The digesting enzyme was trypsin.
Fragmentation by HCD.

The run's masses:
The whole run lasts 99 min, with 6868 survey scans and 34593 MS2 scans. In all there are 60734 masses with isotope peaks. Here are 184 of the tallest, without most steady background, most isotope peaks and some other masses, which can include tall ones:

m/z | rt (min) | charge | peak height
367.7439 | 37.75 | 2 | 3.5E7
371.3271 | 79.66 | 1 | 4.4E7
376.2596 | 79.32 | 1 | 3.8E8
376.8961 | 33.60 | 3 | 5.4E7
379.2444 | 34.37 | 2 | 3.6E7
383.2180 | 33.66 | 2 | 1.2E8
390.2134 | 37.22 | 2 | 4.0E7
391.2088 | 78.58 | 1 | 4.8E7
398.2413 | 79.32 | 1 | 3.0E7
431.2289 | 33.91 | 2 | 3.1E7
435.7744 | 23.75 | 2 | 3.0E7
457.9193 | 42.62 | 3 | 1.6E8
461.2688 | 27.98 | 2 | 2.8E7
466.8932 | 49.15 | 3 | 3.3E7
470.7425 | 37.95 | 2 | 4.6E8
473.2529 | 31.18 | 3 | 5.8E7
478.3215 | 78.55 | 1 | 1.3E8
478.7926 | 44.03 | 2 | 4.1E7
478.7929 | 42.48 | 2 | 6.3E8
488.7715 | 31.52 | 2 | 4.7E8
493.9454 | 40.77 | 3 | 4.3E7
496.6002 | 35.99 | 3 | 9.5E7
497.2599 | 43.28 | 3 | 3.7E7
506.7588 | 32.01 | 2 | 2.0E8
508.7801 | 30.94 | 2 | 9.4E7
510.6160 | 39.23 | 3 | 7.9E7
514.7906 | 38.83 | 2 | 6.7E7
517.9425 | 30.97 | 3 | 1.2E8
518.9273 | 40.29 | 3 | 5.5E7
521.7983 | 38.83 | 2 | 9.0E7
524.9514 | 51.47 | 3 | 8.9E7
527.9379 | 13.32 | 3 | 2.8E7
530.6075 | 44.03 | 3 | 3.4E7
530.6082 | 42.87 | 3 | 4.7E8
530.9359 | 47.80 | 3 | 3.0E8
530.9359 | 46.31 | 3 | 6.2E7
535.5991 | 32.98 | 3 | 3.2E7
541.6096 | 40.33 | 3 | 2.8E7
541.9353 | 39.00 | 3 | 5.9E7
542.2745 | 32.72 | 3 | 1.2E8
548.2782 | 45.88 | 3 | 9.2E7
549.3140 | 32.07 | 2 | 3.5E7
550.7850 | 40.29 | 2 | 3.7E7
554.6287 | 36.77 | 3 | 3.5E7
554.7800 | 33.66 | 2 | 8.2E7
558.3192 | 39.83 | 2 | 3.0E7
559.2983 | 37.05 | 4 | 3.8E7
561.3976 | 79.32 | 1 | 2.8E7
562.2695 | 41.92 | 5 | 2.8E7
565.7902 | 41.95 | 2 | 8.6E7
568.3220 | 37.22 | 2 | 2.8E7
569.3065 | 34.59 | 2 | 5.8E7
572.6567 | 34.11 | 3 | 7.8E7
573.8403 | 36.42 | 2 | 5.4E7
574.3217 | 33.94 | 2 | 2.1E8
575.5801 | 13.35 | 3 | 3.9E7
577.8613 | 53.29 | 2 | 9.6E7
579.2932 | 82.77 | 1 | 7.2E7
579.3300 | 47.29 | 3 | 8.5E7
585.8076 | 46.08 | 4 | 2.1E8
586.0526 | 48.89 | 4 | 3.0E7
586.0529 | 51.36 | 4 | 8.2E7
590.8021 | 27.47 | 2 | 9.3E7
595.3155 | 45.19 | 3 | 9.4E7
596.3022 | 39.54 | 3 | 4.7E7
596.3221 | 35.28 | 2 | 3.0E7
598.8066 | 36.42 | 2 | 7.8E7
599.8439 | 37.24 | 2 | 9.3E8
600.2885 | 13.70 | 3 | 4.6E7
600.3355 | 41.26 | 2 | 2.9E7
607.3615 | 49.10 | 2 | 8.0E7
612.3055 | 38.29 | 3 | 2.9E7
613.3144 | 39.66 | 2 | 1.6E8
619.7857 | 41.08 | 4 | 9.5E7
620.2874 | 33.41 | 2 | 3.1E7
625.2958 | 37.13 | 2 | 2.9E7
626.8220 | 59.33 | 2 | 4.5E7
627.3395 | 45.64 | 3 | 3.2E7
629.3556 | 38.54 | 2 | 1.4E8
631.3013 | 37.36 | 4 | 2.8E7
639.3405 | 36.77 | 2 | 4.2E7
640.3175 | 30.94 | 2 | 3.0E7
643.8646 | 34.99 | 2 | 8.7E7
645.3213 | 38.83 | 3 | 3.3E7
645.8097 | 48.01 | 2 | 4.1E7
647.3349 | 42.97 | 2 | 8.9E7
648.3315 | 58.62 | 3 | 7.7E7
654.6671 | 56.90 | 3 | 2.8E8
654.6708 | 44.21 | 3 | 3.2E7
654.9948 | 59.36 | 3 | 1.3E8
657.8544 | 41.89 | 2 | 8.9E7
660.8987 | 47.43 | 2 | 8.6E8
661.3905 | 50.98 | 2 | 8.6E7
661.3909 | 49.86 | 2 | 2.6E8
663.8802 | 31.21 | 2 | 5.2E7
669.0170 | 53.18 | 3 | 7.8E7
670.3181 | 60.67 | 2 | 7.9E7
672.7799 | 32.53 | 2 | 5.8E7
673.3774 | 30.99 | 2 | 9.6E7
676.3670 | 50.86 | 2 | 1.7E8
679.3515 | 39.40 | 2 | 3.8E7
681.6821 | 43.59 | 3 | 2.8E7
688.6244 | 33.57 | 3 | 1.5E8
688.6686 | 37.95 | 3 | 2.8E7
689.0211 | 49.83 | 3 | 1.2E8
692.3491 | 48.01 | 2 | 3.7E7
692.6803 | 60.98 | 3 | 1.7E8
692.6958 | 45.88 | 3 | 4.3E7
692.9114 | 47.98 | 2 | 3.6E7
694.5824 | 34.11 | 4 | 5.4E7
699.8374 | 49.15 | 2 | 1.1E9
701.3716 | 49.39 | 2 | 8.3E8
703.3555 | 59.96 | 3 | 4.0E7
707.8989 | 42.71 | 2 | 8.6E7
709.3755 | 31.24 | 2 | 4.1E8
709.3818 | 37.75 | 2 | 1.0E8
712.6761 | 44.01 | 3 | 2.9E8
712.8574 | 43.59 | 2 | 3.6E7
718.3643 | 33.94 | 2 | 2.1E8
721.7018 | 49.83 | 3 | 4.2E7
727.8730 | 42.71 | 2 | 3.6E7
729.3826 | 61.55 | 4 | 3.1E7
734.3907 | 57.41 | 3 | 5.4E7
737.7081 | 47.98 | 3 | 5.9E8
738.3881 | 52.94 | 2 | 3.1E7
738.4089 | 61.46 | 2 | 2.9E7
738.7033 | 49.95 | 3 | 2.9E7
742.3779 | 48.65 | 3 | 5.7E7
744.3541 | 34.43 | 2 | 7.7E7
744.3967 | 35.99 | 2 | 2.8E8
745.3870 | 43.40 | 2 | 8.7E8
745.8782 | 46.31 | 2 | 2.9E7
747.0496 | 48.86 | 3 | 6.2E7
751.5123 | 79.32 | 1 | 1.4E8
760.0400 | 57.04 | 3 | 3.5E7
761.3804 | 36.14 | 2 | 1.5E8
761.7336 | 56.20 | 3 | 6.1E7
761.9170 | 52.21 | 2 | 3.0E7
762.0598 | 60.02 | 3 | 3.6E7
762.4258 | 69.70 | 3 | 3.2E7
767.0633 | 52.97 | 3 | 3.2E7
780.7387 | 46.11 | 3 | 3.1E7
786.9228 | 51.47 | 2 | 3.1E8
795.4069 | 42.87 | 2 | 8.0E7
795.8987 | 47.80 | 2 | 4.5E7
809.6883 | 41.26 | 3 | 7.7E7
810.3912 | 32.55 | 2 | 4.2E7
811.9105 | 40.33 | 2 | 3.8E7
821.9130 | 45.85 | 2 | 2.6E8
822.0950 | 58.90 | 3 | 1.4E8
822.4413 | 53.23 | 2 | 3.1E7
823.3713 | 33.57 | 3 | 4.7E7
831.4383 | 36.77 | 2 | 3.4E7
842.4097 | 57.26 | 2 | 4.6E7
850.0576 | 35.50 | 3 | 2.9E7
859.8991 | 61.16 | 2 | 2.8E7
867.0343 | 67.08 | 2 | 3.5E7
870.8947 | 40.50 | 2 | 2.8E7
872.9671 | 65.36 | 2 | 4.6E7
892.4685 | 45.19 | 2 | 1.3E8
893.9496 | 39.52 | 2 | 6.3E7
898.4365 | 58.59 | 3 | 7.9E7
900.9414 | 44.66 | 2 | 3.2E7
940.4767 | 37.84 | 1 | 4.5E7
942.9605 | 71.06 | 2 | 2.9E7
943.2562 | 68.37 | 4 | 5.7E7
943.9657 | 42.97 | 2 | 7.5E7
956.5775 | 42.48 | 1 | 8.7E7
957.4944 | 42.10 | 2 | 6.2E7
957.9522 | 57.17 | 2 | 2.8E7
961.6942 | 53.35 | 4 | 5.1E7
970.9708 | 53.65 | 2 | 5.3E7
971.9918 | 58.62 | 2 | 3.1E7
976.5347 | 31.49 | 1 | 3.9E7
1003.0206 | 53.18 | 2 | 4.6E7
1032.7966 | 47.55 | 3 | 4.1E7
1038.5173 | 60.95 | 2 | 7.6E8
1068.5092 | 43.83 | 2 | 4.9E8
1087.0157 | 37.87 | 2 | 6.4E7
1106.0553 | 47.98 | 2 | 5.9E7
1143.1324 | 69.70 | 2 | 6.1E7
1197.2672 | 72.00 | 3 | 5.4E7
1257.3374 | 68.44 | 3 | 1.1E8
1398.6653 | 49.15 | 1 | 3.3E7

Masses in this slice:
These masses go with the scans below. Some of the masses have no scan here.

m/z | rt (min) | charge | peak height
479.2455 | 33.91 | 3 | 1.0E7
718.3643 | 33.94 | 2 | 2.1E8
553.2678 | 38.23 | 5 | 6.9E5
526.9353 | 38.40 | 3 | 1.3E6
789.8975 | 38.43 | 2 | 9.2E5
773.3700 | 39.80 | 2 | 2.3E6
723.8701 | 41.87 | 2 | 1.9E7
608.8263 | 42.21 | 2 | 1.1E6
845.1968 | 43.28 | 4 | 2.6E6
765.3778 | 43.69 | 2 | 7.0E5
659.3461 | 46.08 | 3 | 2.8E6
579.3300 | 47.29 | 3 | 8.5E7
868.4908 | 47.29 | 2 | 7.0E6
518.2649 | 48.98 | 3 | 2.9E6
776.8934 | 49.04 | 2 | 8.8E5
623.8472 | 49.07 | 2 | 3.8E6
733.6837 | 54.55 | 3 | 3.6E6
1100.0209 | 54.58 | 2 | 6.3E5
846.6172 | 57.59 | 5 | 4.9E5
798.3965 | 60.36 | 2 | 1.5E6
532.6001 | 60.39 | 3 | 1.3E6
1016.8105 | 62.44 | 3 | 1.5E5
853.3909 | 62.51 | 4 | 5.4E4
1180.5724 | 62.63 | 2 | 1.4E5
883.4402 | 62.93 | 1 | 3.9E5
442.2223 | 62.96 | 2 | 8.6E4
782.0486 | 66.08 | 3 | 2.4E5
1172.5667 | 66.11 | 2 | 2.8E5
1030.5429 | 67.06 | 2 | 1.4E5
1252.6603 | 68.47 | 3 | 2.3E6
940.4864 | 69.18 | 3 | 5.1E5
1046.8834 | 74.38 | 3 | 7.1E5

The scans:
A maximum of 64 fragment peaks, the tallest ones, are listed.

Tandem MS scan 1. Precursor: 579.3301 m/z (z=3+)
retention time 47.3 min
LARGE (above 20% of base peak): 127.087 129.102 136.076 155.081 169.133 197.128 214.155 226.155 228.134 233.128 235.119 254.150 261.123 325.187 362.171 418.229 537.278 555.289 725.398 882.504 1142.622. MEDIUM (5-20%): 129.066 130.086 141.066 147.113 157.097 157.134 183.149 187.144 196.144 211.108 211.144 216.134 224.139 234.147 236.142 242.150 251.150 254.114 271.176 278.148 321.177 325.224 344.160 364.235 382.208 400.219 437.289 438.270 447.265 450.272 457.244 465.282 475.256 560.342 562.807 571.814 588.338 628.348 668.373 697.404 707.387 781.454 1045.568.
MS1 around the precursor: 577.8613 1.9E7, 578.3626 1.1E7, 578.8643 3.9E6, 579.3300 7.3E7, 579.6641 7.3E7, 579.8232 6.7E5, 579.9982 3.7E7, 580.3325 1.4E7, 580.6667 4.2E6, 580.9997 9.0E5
Suggested sequence: VGPVQLPYTLLHPSSK
Estimated probability: 0.99
Not ruled out: none
Assigned peaks:
y1	147.113
y2	234.147
y3	321.177
y4	418.229
y5	555.289
y5²⁺	278.148
y6	668.373
y7	781.454
y8	882.504
y9	1045.568
y10	1142.622
y10²⁺	571.814
b2	157.097
b3	254.150
y1-NH3	130.086
y2-H2O	216.134
y4-H2O	400.219
y5-H2O	537.278
y10-H2O²⁺	562.807
b3-H2O	236.142
a2	129.102
a3	226.155
internal PVQ	325.187
internal PYT-H2O	344.160
internal PYT	362.171
internal LLH	364.235
internal GPVQ	382.208
internal PVQL	438.270
internal TLLH	465.282
internal LPYT	475.256
internal PYTLL	588.338
internal PYTLLH	725.398
Y immonium	136.076

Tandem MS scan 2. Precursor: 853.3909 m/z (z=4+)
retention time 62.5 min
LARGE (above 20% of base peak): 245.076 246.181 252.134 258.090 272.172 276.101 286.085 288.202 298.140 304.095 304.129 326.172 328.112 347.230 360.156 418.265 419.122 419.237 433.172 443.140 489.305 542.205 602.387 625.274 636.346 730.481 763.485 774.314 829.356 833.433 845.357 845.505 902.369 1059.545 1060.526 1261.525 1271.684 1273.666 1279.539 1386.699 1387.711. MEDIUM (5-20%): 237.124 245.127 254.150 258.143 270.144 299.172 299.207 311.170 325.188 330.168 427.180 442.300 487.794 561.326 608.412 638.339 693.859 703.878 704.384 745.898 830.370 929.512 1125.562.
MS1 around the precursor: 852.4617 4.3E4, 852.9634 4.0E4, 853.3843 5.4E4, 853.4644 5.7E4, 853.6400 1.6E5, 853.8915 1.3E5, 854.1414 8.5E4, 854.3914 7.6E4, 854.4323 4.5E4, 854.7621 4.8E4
Suggested sequence: unidentified

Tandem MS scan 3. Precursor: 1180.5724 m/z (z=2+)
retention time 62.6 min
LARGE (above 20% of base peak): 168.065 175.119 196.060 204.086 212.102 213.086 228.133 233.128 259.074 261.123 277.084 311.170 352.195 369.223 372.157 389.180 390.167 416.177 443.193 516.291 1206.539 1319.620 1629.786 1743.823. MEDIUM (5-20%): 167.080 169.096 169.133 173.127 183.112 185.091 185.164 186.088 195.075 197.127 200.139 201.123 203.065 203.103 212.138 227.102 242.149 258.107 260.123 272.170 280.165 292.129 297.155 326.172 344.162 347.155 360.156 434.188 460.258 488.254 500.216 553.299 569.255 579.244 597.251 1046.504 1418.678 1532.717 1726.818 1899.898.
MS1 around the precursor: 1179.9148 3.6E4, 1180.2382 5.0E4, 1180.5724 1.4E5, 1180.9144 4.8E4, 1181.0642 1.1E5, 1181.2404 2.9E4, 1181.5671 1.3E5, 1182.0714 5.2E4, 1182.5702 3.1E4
Suggested sequence: EM[+15.9949]LAGVNPNVIC[+57.0215]C[+57.0215]LQEFPPR
Estimated probability: 0.90
Not ruled out: none
Assigned peaks:
y1	175.119
y2	272.170
y3	369.223
y4	516.291
y8	1046.504
y9	1206.539
y10	1319.620
y11	1418.678
y12	1532.717
y13	1629.786
y14	1743.823
y16	1899.898
b2	277.084
b3	390.167
y3-NH3	352.195
y14-NH3	1726.818
b2-CH4SO	213.086
b2-H2O	259.074
b3-CH4SO	326.172
b3-H2O	372.157
b4-H2O	443.193
b5-H2O	500.216
b6-CH4SO	553.299
internal NP	212.102
internal AGV	228.133
internal LQ	242.149
internal QE	258.107
internal M[+15.9949]L	261.123
internal VNP	311.170

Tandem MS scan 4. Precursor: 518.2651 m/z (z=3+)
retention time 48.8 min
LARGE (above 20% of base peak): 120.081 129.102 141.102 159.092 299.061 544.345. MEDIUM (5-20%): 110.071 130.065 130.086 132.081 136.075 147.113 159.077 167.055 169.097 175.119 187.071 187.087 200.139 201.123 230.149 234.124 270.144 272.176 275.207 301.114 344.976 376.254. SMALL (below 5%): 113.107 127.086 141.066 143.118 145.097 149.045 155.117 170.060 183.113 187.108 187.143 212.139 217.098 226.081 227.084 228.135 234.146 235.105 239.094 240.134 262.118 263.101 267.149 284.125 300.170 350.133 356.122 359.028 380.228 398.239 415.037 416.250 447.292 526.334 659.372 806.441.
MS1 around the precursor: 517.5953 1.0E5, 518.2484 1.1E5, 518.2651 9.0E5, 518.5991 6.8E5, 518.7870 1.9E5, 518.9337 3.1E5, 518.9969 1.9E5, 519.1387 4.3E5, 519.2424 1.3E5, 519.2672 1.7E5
Suggested sequence: LWGENFFDPATKK
Estimated probability: 0.98
Not ruled out: none
Assigned peaks:
y1	147.113
y2	275.207
y3	376.254
y4	447.292
y5	544.345
y6	659.372
y7	806.441
b2	300.170
y1-H2O	129.102
y1-NH3	130.086
y5-H2O	526.334
a2	272.176
internal PAT	270.144
internal DPA	284.125
internal GEN	301.114
internal PATK	398.239
F immonium	120.081
W immonium	159.092

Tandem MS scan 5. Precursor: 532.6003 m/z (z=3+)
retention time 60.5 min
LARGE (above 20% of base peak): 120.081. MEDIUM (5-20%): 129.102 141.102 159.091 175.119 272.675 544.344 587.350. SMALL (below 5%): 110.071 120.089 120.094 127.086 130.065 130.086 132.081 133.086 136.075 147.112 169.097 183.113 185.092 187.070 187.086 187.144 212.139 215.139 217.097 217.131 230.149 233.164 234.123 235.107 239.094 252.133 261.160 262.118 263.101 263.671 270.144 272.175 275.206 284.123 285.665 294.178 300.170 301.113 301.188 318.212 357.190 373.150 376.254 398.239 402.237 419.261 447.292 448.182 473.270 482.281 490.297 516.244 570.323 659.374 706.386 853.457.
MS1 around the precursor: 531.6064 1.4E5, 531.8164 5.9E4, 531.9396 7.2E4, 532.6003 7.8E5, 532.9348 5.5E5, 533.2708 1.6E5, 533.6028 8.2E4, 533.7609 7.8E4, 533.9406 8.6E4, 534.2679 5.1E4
Relative to scan 4, the neutral mass is about 43.01 Da heavier. The peaks in common include scan 4's b2 and y1. Moved by the same mass: that scan's y2 to 318.212, y3 to 419.261, y4 to 490.297, y5 to 587.350.
Suggested sequence: LWGENFFDPATK[+43.0058]K
Estimated probability: 0.85
Not ruled out: none
Assigned peaks:
y1	147.112
y2	318.212
y3	419.261
y4	490.297
y5	587.350
y5²⁺	294.178
b2	300.170
b3	357.190
y1-H2O	129.102
y1-NH3	130.086
y2-NH3	301.188
y3-NH3	402.237
y4-NH3	473.270
y5-NH3	570.323
y5-NH3²⁺	285.665
a2	272.175
internal PA-CO	141.102
internal PA	169.097
internal GE	187.070
internal NF-CO	234.123
internal FD-CO	235.107
internal PAT-H2O	252.133
internal NF	262.118
internal FD	263.101
internal PAT	270.144
internal DPA	284.123
internal GEN	301.113
internal WGE	373.150
internal GENF	448.182
F immonium	120.081
W immonium	159.091

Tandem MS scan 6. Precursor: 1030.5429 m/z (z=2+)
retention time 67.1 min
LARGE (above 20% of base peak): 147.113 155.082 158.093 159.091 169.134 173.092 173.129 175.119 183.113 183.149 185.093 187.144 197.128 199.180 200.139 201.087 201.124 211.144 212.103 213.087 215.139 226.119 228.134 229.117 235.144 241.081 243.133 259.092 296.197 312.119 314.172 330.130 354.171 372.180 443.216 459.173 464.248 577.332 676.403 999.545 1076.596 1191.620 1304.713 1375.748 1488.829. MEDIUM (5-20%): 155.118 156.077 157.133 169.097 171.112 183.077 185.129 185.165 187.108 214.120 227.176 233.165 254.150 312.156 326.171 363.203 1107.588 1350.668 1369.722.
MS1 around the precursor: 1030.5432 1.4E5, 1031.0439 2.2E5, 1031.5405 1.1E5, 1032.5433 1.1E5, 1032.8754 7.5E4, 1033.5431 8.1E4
Suggested sequence: IEAEELALDGTEIVITSTR
Estimated probability: 0.99
Not ruled out: none
Assigned peaks:
y1	175.119
y3	363.203
y4	464.248
y5	577.332
y6	676.403
y10	1076.596
y11	1191.620
y12	1304.713
y13	1375.748
y14	1488.829
b2	243.133
b3	314.172
b4	443.216
y1-NH3	158.093
a2	215.139
internal EAE-H2O	312.119
internal EAE	330.130
internal EEL	372.180
internal EAEE	459.173

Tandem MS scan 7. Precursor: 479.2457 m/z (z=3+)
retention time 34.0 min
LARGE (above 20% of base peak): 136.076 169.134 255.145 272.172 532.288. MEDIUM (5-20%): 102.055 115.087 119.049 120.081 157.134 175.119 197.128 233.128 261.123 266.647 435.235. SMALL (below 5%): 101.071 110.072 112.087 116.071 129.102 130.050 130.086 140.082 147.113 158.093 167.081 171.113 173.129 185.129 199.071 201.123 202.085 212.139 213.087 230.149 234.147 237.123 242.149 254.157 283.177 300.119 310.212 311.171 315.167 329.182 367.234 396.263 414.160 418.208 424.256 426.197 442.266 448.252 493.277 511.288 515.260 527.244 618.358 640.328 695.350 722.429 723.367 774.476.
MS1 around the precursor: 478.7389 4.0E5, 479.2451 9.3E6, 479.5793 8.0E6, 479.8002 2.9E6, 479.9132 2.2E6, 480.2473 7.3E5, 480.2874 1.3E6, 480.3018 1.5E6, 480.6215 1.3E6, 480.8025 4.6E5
Suggested sequence: PVLGGSETYPYPR
Estimated probability: 0.99
Not ruled out: none
Assigned peaks:
y1	175.119
y2	272.172
y3	435.235
y4	532.288
y4²⁺	266.647
y5	695.350
b2	197.128
b3	310.212
b4	367.234
b5	424.256
b6	511.288
b7	640.328
y1-NH3	158.093
y2-NH3	255.145
y3-NH3	418.208
y4-NH3	515.260
b6-H2O	493.277
b8-H2O	723.367
a2	169.134
a5	396.263
internal LG	171.113
internal YP-CO	233.128
internal YP	261.123
internal LGGS	315.167
E immonium	102.055
R-NH3 immonium	112.087
Y immonium	136.076

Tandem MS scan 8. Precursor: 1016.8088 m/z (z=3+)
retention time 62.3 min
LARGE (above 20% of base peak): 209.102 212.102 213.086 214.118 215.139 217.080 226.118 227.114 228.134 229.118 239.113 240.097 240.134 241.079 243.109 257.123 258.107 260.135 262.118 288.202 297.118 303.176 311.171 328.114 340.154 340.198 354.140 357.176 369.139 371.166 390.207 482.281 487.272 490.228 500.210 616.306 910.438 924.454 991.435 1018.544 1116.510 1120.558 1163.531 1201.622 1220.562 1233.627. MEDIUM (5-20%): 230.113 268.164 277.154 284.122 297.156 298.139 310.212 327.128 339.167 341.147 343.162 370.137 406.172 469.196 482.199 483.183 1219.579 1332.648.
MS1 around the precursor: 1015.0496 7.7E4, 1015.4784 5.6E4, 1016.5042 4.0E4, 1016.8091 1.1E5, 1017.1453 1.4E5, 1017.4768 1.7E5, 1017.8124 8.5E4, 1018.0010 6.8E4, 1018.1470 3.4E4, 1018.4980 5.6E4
Suggested sequence: GGQQEVESEEQKEGNSVLSGFNVEFLAH
Estimated probability: 0.90
Not ruled out: none
Assigned peaks:
y2	227.114
y3	340.198
y4	487.272
y5	616.306
y11	1233.627
b3	243.109
b4	371.166
b5	500.210
y2-H2O	209.102
b4-NH3	354.140
b5-H2O	482.199
b5-NH3	483.183
internal QEV-H2O	339.167
internal NVE	343.162
internal QEV	357.176
internal SGFN	406.172
internal FNVE	490.228

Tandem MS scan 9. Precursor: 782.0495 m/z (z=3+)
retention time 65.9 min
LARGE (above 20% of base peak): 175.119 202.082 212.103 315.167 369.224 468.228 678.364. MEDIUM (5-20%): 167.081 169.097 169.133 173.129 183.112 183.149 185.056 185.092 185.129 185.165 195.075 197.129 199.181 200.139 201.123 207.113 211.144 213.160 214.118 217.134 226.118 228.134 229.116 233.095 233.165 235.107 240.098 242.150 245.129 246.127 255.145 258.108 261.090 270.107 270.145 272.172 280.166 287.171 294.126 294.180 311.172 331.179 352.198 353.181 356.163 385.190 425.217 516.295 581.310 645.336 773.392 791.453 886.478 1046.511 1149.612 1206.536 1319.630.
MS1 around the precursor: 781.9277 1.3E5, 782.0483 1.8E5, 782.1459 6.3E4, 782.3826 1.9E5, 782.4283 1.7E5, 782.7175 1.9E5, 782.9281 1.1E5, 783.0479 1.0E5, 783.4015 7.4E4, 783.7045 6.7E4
Against scan 3, the neutral mass is about 16.00 Da lighter. The peaks in common include that scan's y1, y2, y3, y4, y8, y9 and y10.
Suggested sequence: EMLAGVNPNVIC[+57.0215]C[+57.0215]LQEFPPR
Estimated probability: 0.99
Not ruled out: none
Assigned peaks:
y1	175.119
y2	272.172
y3	369.224
y4	516.295
y5	645.336
y6	773.392
y7	886.478
y8	1046.511
y9	1206.536
y10	1319.630
b2	261.090
y2-NH3	255.145
y3-NH3	352.198
b3-H2O	356.163
a2	233.095
internal AGV	228.134
internal LAG	242.150
internal VNP	311.172
internal VNPN	425.217

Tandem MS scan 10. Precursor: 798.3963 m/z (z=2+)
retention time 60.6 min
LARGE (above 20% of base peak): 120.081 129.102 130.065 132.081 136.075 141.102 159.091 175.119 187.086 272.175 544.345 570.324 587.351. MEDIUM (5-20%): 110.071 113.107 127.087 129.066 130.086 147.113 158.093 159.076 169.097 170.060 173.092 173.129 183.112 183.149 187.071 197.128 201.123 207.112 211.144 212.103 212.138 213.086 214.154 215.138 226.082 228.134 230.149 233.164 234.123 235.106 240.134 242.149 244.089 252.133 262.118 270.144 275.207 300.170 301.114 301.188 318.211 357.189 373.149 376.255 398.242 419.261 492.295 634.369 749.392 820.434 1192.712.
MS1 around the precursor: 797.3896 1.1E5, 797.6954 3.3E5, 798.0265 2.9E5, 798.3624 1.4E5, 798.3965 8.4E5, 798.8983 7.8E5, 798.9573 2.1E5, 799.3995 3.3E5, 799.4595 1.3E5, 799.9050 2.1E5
Same neutral mass as scan 5, at another charge and at about the same time. Shared peaks include scan 5's b2, b3, y1, y2, y3 and y5.
Suggested sequence: LWGENFFDPATK[+43.0058]K
Estimated probability: 0.70
Not ruled out: none
Assigned peaks:
y1	147.113
y2	318.211
y3	419.261
y5	587.351
b2	300.170
b3	357.189
y1-H2O	129.102
y1-NH3	130.086
y2-NH3	301.188
y5-NH3	570.324
a2	272.175
internal PAT-H2O	252.133
internal PAT	270.144
internal GEN	301.114
internal WGE	373.149
F immonium	120.081
W immonium	159.091

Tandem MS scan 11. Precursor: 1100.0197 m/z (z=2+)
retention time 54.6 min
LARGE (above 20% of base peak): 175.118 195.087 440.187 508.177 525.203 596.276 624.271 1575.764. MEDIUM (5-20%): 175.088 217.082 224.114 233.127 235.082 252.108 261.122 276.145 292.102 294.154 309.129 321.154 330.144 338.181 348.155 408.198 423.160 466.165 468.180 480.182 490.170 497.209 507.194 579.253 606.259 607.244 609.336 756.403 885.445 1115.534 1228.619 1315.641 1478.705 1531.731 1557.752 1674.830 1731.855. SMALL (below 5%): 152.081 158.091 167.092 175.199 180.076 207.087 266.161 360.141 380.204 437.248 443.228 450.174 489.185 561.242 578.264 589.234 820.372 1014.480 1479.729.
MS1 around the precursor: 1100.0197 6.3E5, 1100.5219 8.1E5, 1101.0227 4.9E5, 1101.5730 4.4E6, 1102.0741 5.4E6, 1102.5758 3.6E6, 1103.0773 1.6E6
Suggested sequence: SENHGVPYSLTEEFATVYR
Estimated probability: 0.99
Not ruled out: none
Assigned peaks:
y1	175.118
y2	338.181
y3	437.248
y5	609.336
y6	756.403
y7	885.445
y8	1014.480
y9	1115.534
y10	1228.619
y11	1315.641
y12	1478.705
y13	1575.764
y14	1674.830
y15	1731.855
b2	217.082
b4	468.180
b5	525.203
b6	624.271
y1-NH3	158.091
y2-NH3	321.154
y13-H2O	1557.752
b4-H2O	450.174
b5-H2O	507.194
b5-NH3	508.177
b6-H2O	606.259
b6-NH3	607.244
a4	440.187
a5	497.209
a6	596.276
internal HG-CO	167.092
internal HG	195.087
internal NH-CO	224.114
internal PY-CO	233.127
internal NH	252.108
internal PY	261.122
internal HGV	294.154
internal NHG	309.129
internal PYS-H2O	330.144
internal PYS	348.155
internal TEE	360.141
internal NHGV	408.198

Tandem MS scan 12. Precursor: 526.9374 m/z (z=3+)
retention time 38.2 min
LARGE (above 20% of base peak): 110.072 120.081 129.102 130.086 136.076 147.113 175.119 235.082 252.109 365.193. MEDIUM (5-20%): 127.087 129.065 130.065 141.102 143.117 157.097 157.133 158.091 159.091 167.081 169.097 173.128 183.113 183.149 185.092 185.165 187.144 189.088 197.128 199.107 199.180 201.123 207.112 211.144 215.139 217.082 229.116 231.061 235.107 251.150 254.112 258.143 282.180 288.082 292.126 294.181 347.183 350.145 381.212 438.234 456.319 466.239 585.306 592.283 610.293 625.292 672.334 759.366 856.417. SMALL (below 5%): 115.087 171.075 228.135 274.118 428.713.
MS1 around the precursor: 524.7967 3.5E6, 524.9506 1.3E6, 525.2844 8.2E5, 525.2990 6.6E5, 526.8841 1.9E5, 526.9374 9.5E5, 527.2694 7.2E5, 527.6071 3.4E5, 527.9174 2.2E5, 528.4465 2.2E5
Suggested sequence: NHLTGSIPSSFGSFK
Estimated probability: 0.99
Not ruled out: none
Assigned peaks:
y1	147.113
y2	294.181
y3	381.212
y4	438.234
y5	585.306
y6	672.334
y7	759.366
y8	856.417
y8²⁺	428.713
b2	252.109
b3	365.193
b4	466.239
b6	610.293
y1-H2O	129.102
y1-NH3	130.086
b2-NH3	235.082
b3-H2O	347.183
b6-H2O	592.283
internal PS-CO	157.097
internal PS-H2O	167.081
internal SI-CO	173.128
internal SI-H2O	183.113
internal IP-CO	183.149
internal PS	185.092
internal LT-CO	187.144
internal LT-H2O	197.128
internal SI	201.123
internal SF-CO	207.112
internal IP	211.144
internal LT	215.139
internal SF	235.107
internal HL	251.150
internal GSI	258.143
internal SFG-H2O	274.118
internal SFG	292.126
H immonium	110.072
F immonium	120.081

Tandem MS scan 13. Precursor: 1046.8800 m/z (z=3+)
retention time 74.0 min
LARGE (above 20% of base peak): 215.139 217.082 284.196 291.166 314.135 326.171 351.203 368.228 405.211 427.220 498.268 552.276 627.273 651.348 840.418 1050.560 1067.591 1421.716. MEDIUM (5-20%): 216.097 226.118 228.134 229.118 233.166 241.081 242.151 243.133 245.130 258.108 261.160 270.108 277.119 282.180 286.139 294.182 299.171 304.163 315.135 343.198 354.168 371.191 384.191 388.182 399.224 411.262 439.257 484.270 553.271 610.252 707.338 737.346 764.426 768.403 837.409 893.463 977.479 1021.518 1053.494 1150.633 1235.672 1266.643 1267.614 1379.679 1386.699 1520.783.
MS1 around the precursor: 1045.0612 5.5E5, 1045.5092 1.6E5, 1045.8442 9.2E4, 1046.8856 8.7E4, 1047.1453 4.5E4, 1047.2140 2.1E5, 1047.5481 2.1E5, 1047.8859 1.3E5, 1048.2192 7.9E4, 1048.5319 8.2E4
Suggested sequence: SEPIPKVN[+0.9840]DQPVKVVVADNIDDIVFNSGK with an M+1 precursor
Estimated probability: 0.35
Not ruled out: SEPIPKVNDQPVKVVVADN[+0.9840]IDDIVFNSGK with an M+1 precursor 0.35; SEPIPKVNDQ[+0.9840]PVKVVVADNIDDIVFNSGK with an M+1 precursor 0.05
Assigned peaks (first sequence):
y3	291.166
y4	405.211
y5	552.276
y6	651.348
y6²⁺	326.171
y7	764.426
b2	217.082
b3	314.135
b4	427.220
y4-NH3	388.182
a3	286.139
a4	399.224
internal KVN[+0.9840]	343.198

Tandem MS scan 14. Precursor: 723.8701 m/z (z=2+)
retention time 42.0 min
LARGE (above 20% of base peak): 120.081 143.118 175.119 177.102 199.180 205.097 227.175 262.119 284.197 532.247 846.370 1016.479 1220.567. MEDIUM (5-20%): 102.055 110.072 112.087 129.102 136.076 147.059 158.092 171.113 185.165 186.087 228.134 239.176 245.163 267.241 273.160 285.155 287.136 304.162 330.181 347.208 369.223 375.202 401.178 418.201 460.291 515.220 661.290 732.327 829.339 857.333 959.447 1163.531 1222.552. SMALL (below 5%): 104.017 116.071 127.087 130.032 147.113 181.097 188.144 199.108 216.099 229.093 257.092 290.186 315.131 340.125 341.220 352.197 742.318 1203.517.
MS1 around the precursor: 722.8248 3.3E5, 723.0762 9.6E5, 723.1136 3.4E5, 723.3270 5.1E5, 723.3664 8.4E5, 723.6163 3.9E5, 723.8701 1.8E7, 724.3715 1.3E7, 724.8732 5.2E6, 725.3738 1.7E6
Suggested sequence: LLGFGINAENNER
Estimated probability: 0.50
Not ruled out: LIGFGINAENNER 0.50
The I/L forms fit the peaks equally well.
Assigned peaks (first sequence):
y1	175.119
y2	304.162
y3	418.201
y4	532.247
y5	661.290
y6	732.327
y7	846.370
y8	959.447
y9	1016.479
y11	1220.567
b2	227.175
b3	284.197
y1-NH3	158.092
y2-NH3	287.136
y3-NH3	401.178
y4-NH3	515.220
y7-NH3	829.339
a2	199.180
internal LG-CO	143.118
internal LG	171.113
internal GF-CO	177.102
internal NA	186.087
internal GF	205.097
internal IN	228.134
internal NN	229.093
internal GFG	262.119
internal GIN	285.155
internal NAE	315.131
internal LGFG	375.202
E immonium	102.055
R-NH3 immonium	112.087
F immonium	120.081

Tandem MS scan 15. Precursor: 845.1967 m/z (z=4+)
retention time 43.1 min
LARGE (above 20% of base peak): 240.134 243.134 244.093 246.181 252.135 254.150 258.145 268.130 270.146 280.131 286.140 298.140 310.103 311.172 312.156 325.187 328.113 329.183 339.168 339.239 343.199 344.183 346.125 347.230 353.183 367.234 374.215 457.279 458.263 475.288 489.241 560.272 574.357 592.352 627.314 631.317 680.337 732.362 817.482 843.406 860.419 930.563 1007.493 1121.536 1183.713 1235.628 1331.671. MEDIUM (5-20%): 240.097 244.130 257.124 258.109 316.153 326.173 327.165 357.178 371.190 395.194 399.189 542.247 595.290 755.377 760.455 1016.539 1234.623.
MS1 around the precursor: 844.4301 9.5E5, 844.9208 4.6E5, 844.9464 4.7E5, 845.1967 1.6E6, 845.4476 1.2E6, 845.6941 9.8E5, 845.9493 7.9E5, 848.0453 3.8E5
Suggested sequence: TIETDLSPTATQQQHVEEK[+58.0055]PGVIGSVVQTVK
Estimated probability: 0.30
Not ruled out: none
Assigned peaks:
y2	246.181
y3	347.230
y4	475.288
y5	574.357
y7	760.455
y8	817.482
y9	930.563
y12	1183.713
y12²⁺	592.352
y13³⁺	457.279
b3	344.183
b19³⁺	732.362
y4-NH3	458.263
b3-H2O	326.173
b5-H2O	542.247
internal IGS-H2O	240.134
internal GSV	244.130
internal PTA-H2O	252.135
internal PGV	254.150
internal IGS	258.145
internal SPT-H2O	268.130
internal PTA	270.146
internal SPT	286.140
internal DLS-H2O	298.140
internal VQT-H2O	311.172
internal DLS	316.153
internal ETD-H2O	328.113
internal VQT	329.183
internal GSVV	343.199
internal ETD	346.125
internal SPTA	357.178
internal PGVI	367.234
internal PTATQQ	627.314

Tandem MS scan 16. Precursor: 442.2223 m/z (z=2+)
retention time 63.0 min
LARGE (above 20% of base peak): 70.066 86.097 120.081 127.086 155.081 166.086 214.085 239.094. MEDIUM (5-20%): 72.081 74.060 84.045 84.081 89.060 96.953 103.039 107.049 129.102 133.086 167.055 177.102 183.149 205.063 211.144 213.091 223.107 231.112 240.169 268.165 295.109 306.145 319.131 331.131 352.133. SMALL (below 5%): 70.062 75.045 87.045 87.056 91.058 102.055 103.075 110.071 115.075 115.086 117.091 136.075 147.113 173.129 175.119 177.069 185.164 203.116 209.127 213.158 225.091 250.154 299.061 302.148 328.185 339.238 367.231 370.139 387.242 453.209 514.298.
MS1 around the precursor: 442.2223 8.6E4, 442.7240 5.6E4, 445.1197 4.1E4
Suggested sequence: GPLVFM[+15.9949]GF
Estimated probability: 0.99
Not ruled out: none
Assigned peaks:
y1	166.086
y2	223.107
y3	370.139
b2	155.081
b3	268.165
b4	367.231
b5	514.298
y3-CH4SO	306.145
y3-H2O	352.133
y4-CH4SO	453.209
b3-H2O	250.154
a2	127.086
a3	240.169
a4	339.238
internal M[+15.9949]G-CO	177.069
internal PL-CO	183.149
internal LV-CO	185.164
internal M[+15.9949]G	205.063
internal PL	211.144
internal LV	213.158
internal FM[+15.9949]	295.109
P immonium	70.066
V immonium	72.081
L/I immonium	86.097
F immonium	120.081

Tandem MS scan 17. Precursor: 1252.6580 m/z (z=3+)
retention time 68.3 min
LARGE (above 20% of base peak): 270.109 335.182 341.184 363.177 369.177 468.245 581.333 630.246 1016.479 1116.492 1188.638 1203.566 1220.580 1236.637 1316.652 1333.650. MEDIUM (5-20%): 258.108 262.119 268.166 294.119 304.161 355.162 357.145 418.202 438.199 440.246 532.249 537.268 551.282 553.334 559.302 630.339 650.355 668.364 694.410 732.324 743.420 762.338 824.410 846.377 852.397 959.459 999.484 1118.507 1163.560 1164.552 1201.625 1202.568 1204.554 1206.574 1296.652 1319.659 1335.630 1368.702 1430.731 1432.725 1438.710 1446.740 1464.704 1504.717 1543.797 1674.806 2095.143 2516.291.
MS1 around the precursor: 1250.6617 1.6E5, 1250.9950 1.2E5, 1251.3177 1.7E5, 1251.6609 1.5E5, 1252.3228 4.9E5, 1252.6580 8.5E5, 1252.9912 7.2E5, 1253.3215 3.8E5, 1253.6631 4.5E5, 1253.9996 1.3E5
Suggested sequence: LSPGDVVIIPAGHPVAVSASSNLNLLAFGINAENNQ[+0.9840]R
Estimated probability: 0.50
Not ruled out: LSPGDVVIIPAGHPVAVSASSNLNLLAFGINAENNQR[+0.9840] 0.30; LSPGDVVIIPAGHPVAVSASSNLNLLAFGINAENN[+0.9840]QR 0.05
Same sequence; the site is what is uncertain.
Assigned peaks (first sequence):
y2	304.161
y3	418.202
y4	532.249
y6	732.324
y7	846.377
y8	959.459
y9	1016.479
y10	1163.560
b7	668.364
b6-H2O	551.282
b7-H2O	650.355

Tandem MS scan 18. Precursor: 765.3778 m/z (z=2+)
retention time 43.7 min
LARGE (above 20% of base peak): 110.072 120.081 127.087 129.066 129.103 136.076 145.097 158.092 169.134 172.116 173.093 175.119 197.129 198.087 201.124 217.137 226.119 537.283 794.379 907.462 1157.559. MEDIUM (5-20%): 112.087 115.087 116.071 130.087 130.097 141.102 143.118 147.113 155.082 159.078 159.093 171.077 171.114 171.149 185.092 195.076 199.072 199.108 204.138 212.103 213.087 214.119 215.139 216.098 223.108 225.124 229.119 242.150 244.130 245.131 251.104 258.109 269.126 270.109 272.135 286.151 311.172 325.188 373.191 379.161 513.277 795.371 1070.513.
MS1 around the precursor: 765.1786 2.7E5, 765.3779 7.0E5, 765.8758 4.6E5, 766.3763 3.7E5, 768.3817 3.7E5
Suggested sequence: MLQSYLGAESFQR
Estimated probability: 0.99
Not ruled out: none
Assigned peaks:
y1	175.119
y4	537.283
y7	794.379
y8	907.462
y9	1070.513
y10	1157.559
b2	245.131
b3	373.191
y1-NH3	158.092
y2-NH3	286.151
a2	217.137
internal LGA	242.150
internal GAE	258.109
internal QSY	379.161
R-NH3 immonium	112.087
F immonium	120.081
Y immonium	136.076

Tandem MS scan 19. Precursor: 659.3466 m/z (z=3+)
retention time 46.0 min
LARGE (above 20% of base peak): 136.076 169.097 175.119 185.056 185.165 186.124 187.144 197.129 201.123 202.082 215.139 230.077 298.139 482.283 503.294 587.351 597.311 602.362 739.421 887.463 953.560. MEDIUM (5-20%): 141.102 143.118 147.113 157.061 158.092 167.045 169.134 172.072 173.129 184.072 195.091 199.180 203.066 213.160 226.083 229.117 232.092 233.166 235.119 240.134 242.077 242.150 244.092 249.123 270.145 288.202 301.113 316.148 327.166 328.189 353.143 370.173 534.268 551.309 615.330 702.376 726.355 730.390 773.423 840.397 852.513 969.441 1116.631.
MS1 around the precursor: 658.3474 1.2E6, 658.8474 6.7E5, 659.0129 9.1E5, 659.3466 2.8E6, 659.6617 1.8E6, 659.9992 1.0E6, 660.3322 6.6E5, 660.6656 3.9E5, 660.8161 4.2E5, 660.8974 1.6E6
Suggested sequence: NDATLSGSLYTLHVSQIR with an M+1 precursor
Estimated probability: 0.99
Not ruled out: none
Assigned peaks:
y1	175.119
y2	288.202
y4	503.294
y5	602.362
y6	739.421
y7	852.513
y8	953.560
b2	230.077
b3	301.113
y1-NH3	158.092
a2	202.082
internal SGS	232.092
Y immonium	136.076

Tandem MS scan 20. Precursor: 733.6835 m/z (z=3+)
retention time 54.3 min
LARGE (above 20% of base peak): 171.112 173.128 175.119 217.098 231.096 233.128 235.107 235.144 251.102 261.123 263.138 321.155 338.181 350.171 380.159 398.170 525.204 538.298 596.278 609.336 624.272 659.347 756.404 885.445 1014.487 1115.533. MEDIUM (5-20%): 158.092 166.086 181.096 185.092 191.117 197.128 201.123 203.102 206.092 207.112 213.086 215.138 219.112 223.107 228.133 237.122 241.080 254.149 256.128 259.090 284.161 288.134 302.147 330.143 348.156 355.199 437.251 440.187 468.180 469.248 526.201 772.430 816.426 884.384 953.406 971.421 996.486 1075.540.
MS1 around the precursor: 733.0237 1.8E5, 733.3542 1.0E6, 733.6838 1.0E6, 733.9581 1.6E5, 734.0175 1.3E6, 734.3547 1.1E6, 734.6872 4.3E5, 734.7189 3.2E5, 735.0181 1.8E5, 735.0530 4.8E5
Same neutral mass as scan 11, in a different charge state and at about the same time. Shared peaks include that scan's y1, y2, y3, y5, y6, y7, y8 and y9.
Suggested sequence: SENHGVPYSLTEEFATVYR
Estimated probability: 0.99
Not ruled out: none
Assigned peaks:
y1	175.119
y2	338.181
y3	437.251
y4	538.298
y5	609.336
y6	756.404
y7	885.445
y8	1014.487
y9	1115.533
b4	468.180
b5	525.204
b6	624.272
b8	884.384
b9	971.421
y1-NH3	158.092
y2-NH3	321.155
y8-H2O	996.486
b9-H2O	953.406
a4	440.187
a6	596.278
internal GVP	254.149
internal PYS-H2O	330.143
internal PYS	348.156

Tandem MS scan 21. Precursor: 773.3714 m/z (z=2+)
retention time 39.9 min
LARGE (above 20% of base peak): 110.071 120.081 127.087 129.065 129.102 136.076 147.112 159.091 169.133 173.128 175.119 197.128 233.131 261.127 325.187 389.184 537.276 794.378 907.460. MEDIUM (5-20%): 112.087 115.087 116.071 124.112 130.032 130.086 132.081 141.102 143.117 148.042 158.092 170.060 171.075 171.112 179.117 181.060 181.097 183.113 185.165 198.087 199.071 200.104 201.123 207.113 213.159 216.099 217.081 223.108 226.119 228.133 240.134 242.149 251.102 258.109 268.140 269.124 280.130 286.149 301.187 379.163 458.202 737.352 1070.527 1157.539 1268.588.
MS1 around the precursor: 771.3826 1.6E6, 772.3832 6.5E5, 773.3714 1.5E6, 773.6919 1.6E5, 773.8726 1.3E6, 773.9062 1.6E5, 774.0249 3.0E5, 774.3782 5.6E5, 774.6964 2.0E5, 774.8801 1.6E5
Against scan 18, the neutral mass is about 15.99 Da heavier. Shared peaks include that scan's y1, y4, y7, y8 and y9. Moved by the same mass: that scan's b2 to 261.127, b3 to 389.184.
Suggested sequence: M[+15.9949]LQSYLGAESFQR
Estimated probability: 0.99
Not ruled out: none
Assigned peaks:
y1	175.119
y4	537.276
y6	737.352
y7	794.378
y8	907.460
y9	1070.527
b2	261.127
b3	389.184
y1-NH3	158.092
y2-NH3	286.149
y11-NH3	1268.588
b2-CH4SO	197.128
b3-CH4SO	325.187
b4-H2O	458.202
a2	233.131
internal LGA	242.149
internal GAE	258.109
internal QSY	379.163
R-NH3 immonium	112.087
F immonium	120.081
Y immonium	136.076

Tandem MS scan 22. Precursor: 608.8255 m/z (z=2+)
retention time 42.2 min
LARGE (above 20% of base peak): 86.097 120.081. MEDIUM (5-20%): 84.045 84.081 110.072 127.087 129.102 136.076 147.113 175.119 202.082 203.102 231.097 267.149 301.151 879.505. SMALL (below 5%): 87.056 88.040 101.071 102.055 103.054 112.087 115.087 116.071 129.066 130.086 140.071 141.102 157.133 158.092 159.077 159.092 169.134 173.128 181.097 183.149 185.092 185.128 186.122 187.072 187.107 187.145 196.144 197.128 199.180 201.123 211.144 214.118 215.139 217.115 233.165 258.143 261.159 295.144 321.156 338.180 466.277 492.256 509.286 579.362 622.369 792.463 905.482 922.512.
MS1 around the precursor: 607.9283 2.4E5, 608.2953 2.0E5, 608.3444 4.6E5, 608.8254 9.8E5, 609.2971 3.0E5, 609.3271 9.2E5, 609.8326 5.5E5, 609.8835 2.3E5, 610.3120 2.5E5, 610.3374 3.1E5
Suggested sequence: FFSNVIK[+43.0058]YR
Estimated probability: 0.50
Not ruled out: none
Assigned peaks:
y1	175.119
y2	338.180
y3	509.286
y4	622.369
y7	922.512
b2	295.144
y1-NH3	158.092
y2-NH3	321.156
y3-NH3	492.256
y7-NH3	905.482
a2	267.149
internal NV-CO	186.122
internal SN	202.082
internal NV	214.118
internal SNV	301.151
L/I immonium	86.097
N immonium	87.056
R-NH3 immonium	112.087
F immonium	120.081
Y immonium	136.076

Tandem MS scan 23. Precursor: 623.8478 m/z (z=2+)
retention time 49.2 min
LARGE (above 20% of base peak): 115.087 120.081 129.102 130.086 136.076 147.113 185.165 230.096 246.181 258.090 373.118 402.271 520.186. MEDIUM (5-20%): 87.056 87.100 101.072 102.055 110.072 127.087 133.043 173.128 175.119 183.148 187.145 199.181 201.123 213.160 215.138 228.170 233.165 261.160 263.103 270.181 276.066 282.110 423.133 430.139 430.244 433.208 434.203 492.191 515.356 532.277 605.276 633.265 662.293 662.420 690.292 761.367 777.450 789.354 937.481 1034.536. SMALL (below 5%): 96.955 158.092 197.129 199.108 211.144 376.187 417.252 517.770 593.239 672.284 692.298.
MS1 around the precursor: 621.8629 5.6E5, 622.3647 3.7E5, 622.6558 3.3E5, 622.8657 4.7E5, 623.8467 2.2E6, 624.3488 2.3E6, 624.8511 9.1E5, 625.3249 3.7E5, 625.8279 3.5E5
Suggested sequence: VIPC[+57.0215]DFIGVVK
Estimated probability: 0.99
Not ruled out: none
Assigned peaks:
y1	147.113
y2	246.181
y4	402.271
y5	515.356
y6	662.420
y7	777.450
y8	937.481
y9	1034.536
y9²⁺	517.770
b2	213.160
y1-H2O	129.102
y1-NH3	130.086
y2-H2O	228.170
a2	185.165
internal IGV	270.181
internal PC[+57.0215]D	373.118
internal DFI	376.187
internal FIGV	417.252
internal C[+57.0215]DF	423.133
internal DFIG	433.208
internal PC[+57.0215]DF	520.186
internal PC[+57.0215]DFIG	690.292
F immonium	120.081
C(cam) immonium	133.043

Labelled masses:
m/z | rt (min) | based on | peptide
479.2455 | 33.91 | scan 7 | PVLGGSETYPYPR
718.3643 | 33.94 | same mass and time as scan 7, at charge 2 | PVLGGSETYPYPR
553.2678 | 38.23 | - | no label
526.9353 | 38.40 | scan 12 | NHLTGSIPSSFGSFK
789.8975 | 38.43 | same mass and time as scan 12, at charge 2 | NHLTGSIPSSFGSFK
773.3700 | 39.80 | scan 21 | M[+15.9949]LQSYLGAESFQR
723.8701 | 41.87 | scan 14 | LLGFGINAENNER (I or L uncertain)
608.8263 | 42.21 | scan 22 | FFSNVIK[+43.0058]YR (uncertain)
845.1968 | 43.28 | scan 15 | TIETDLSPTATQQQHVEEK[+58.0055]PGVIGSVVQTVK (only a guess)
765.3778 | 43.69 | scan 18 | MLQSYLGAESFQR
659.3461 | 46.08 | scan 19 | NDATLSGSLYTLHVSQIR with an M+1 precursor
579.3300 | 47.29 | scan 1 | VGPVQLPYTLLHPSSK
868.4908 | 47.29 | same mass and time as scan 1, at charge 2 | VGPVQLPYTLLHPSSK
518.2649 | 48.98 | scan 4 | LWGENFFDPATKK
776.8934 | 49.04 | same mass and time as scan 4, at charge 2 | LWGENFFDPATKK
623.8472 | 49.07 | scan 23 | VIPC[+57.0215]DFIGVVK
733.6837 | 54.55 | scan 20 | SENHGVPYSLTEEFATVYR
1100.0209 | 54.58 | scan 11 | SENHGVPYSLTEEFATVYR
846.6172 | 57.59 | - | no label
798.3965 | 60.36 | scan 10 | LWGENFFDPATK[+43.0058]K (uncertain)
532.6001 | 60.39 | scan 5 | LWGENFFDPATK[+43.0058]K
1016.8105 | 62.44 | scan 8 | GGQQEVESEEQKEGNSVLSGFNVEFLAH
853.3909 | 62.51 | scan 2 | no label
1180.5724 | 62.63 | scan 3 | EM[+15.9949]LAGVNPNVIC[+57.0215]C[+57.0215]LQEFPPR
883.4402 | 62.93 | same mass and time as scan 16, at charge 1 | GPLVFM[+15.9949]GF
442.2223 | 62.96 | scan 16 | GPLVFM[+15.9949]GF
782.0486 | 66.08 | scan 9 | EMLAGVNPNVIC[+57.0215]C[+57.0215]LQEFPPR
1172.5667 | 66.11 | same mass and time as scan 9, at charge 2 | EMLAGVNPNVIC[+57.0215]C[+57.0215]LQEFPPR
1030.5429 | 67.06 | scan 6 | IEAEELALDGTEIVITSTR
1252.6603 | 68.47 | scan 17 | LSPGDVVIIPAGHPVAVSASSNLNLLAFGINAENNQ[+0.9840]R (site uncertain)
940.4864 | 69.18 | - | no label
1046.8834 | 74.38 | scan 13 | SEPIPKVN[+0.9840]DQPVKVVVADNIDDIVFNSGK with an M+1 precursor (only a guess)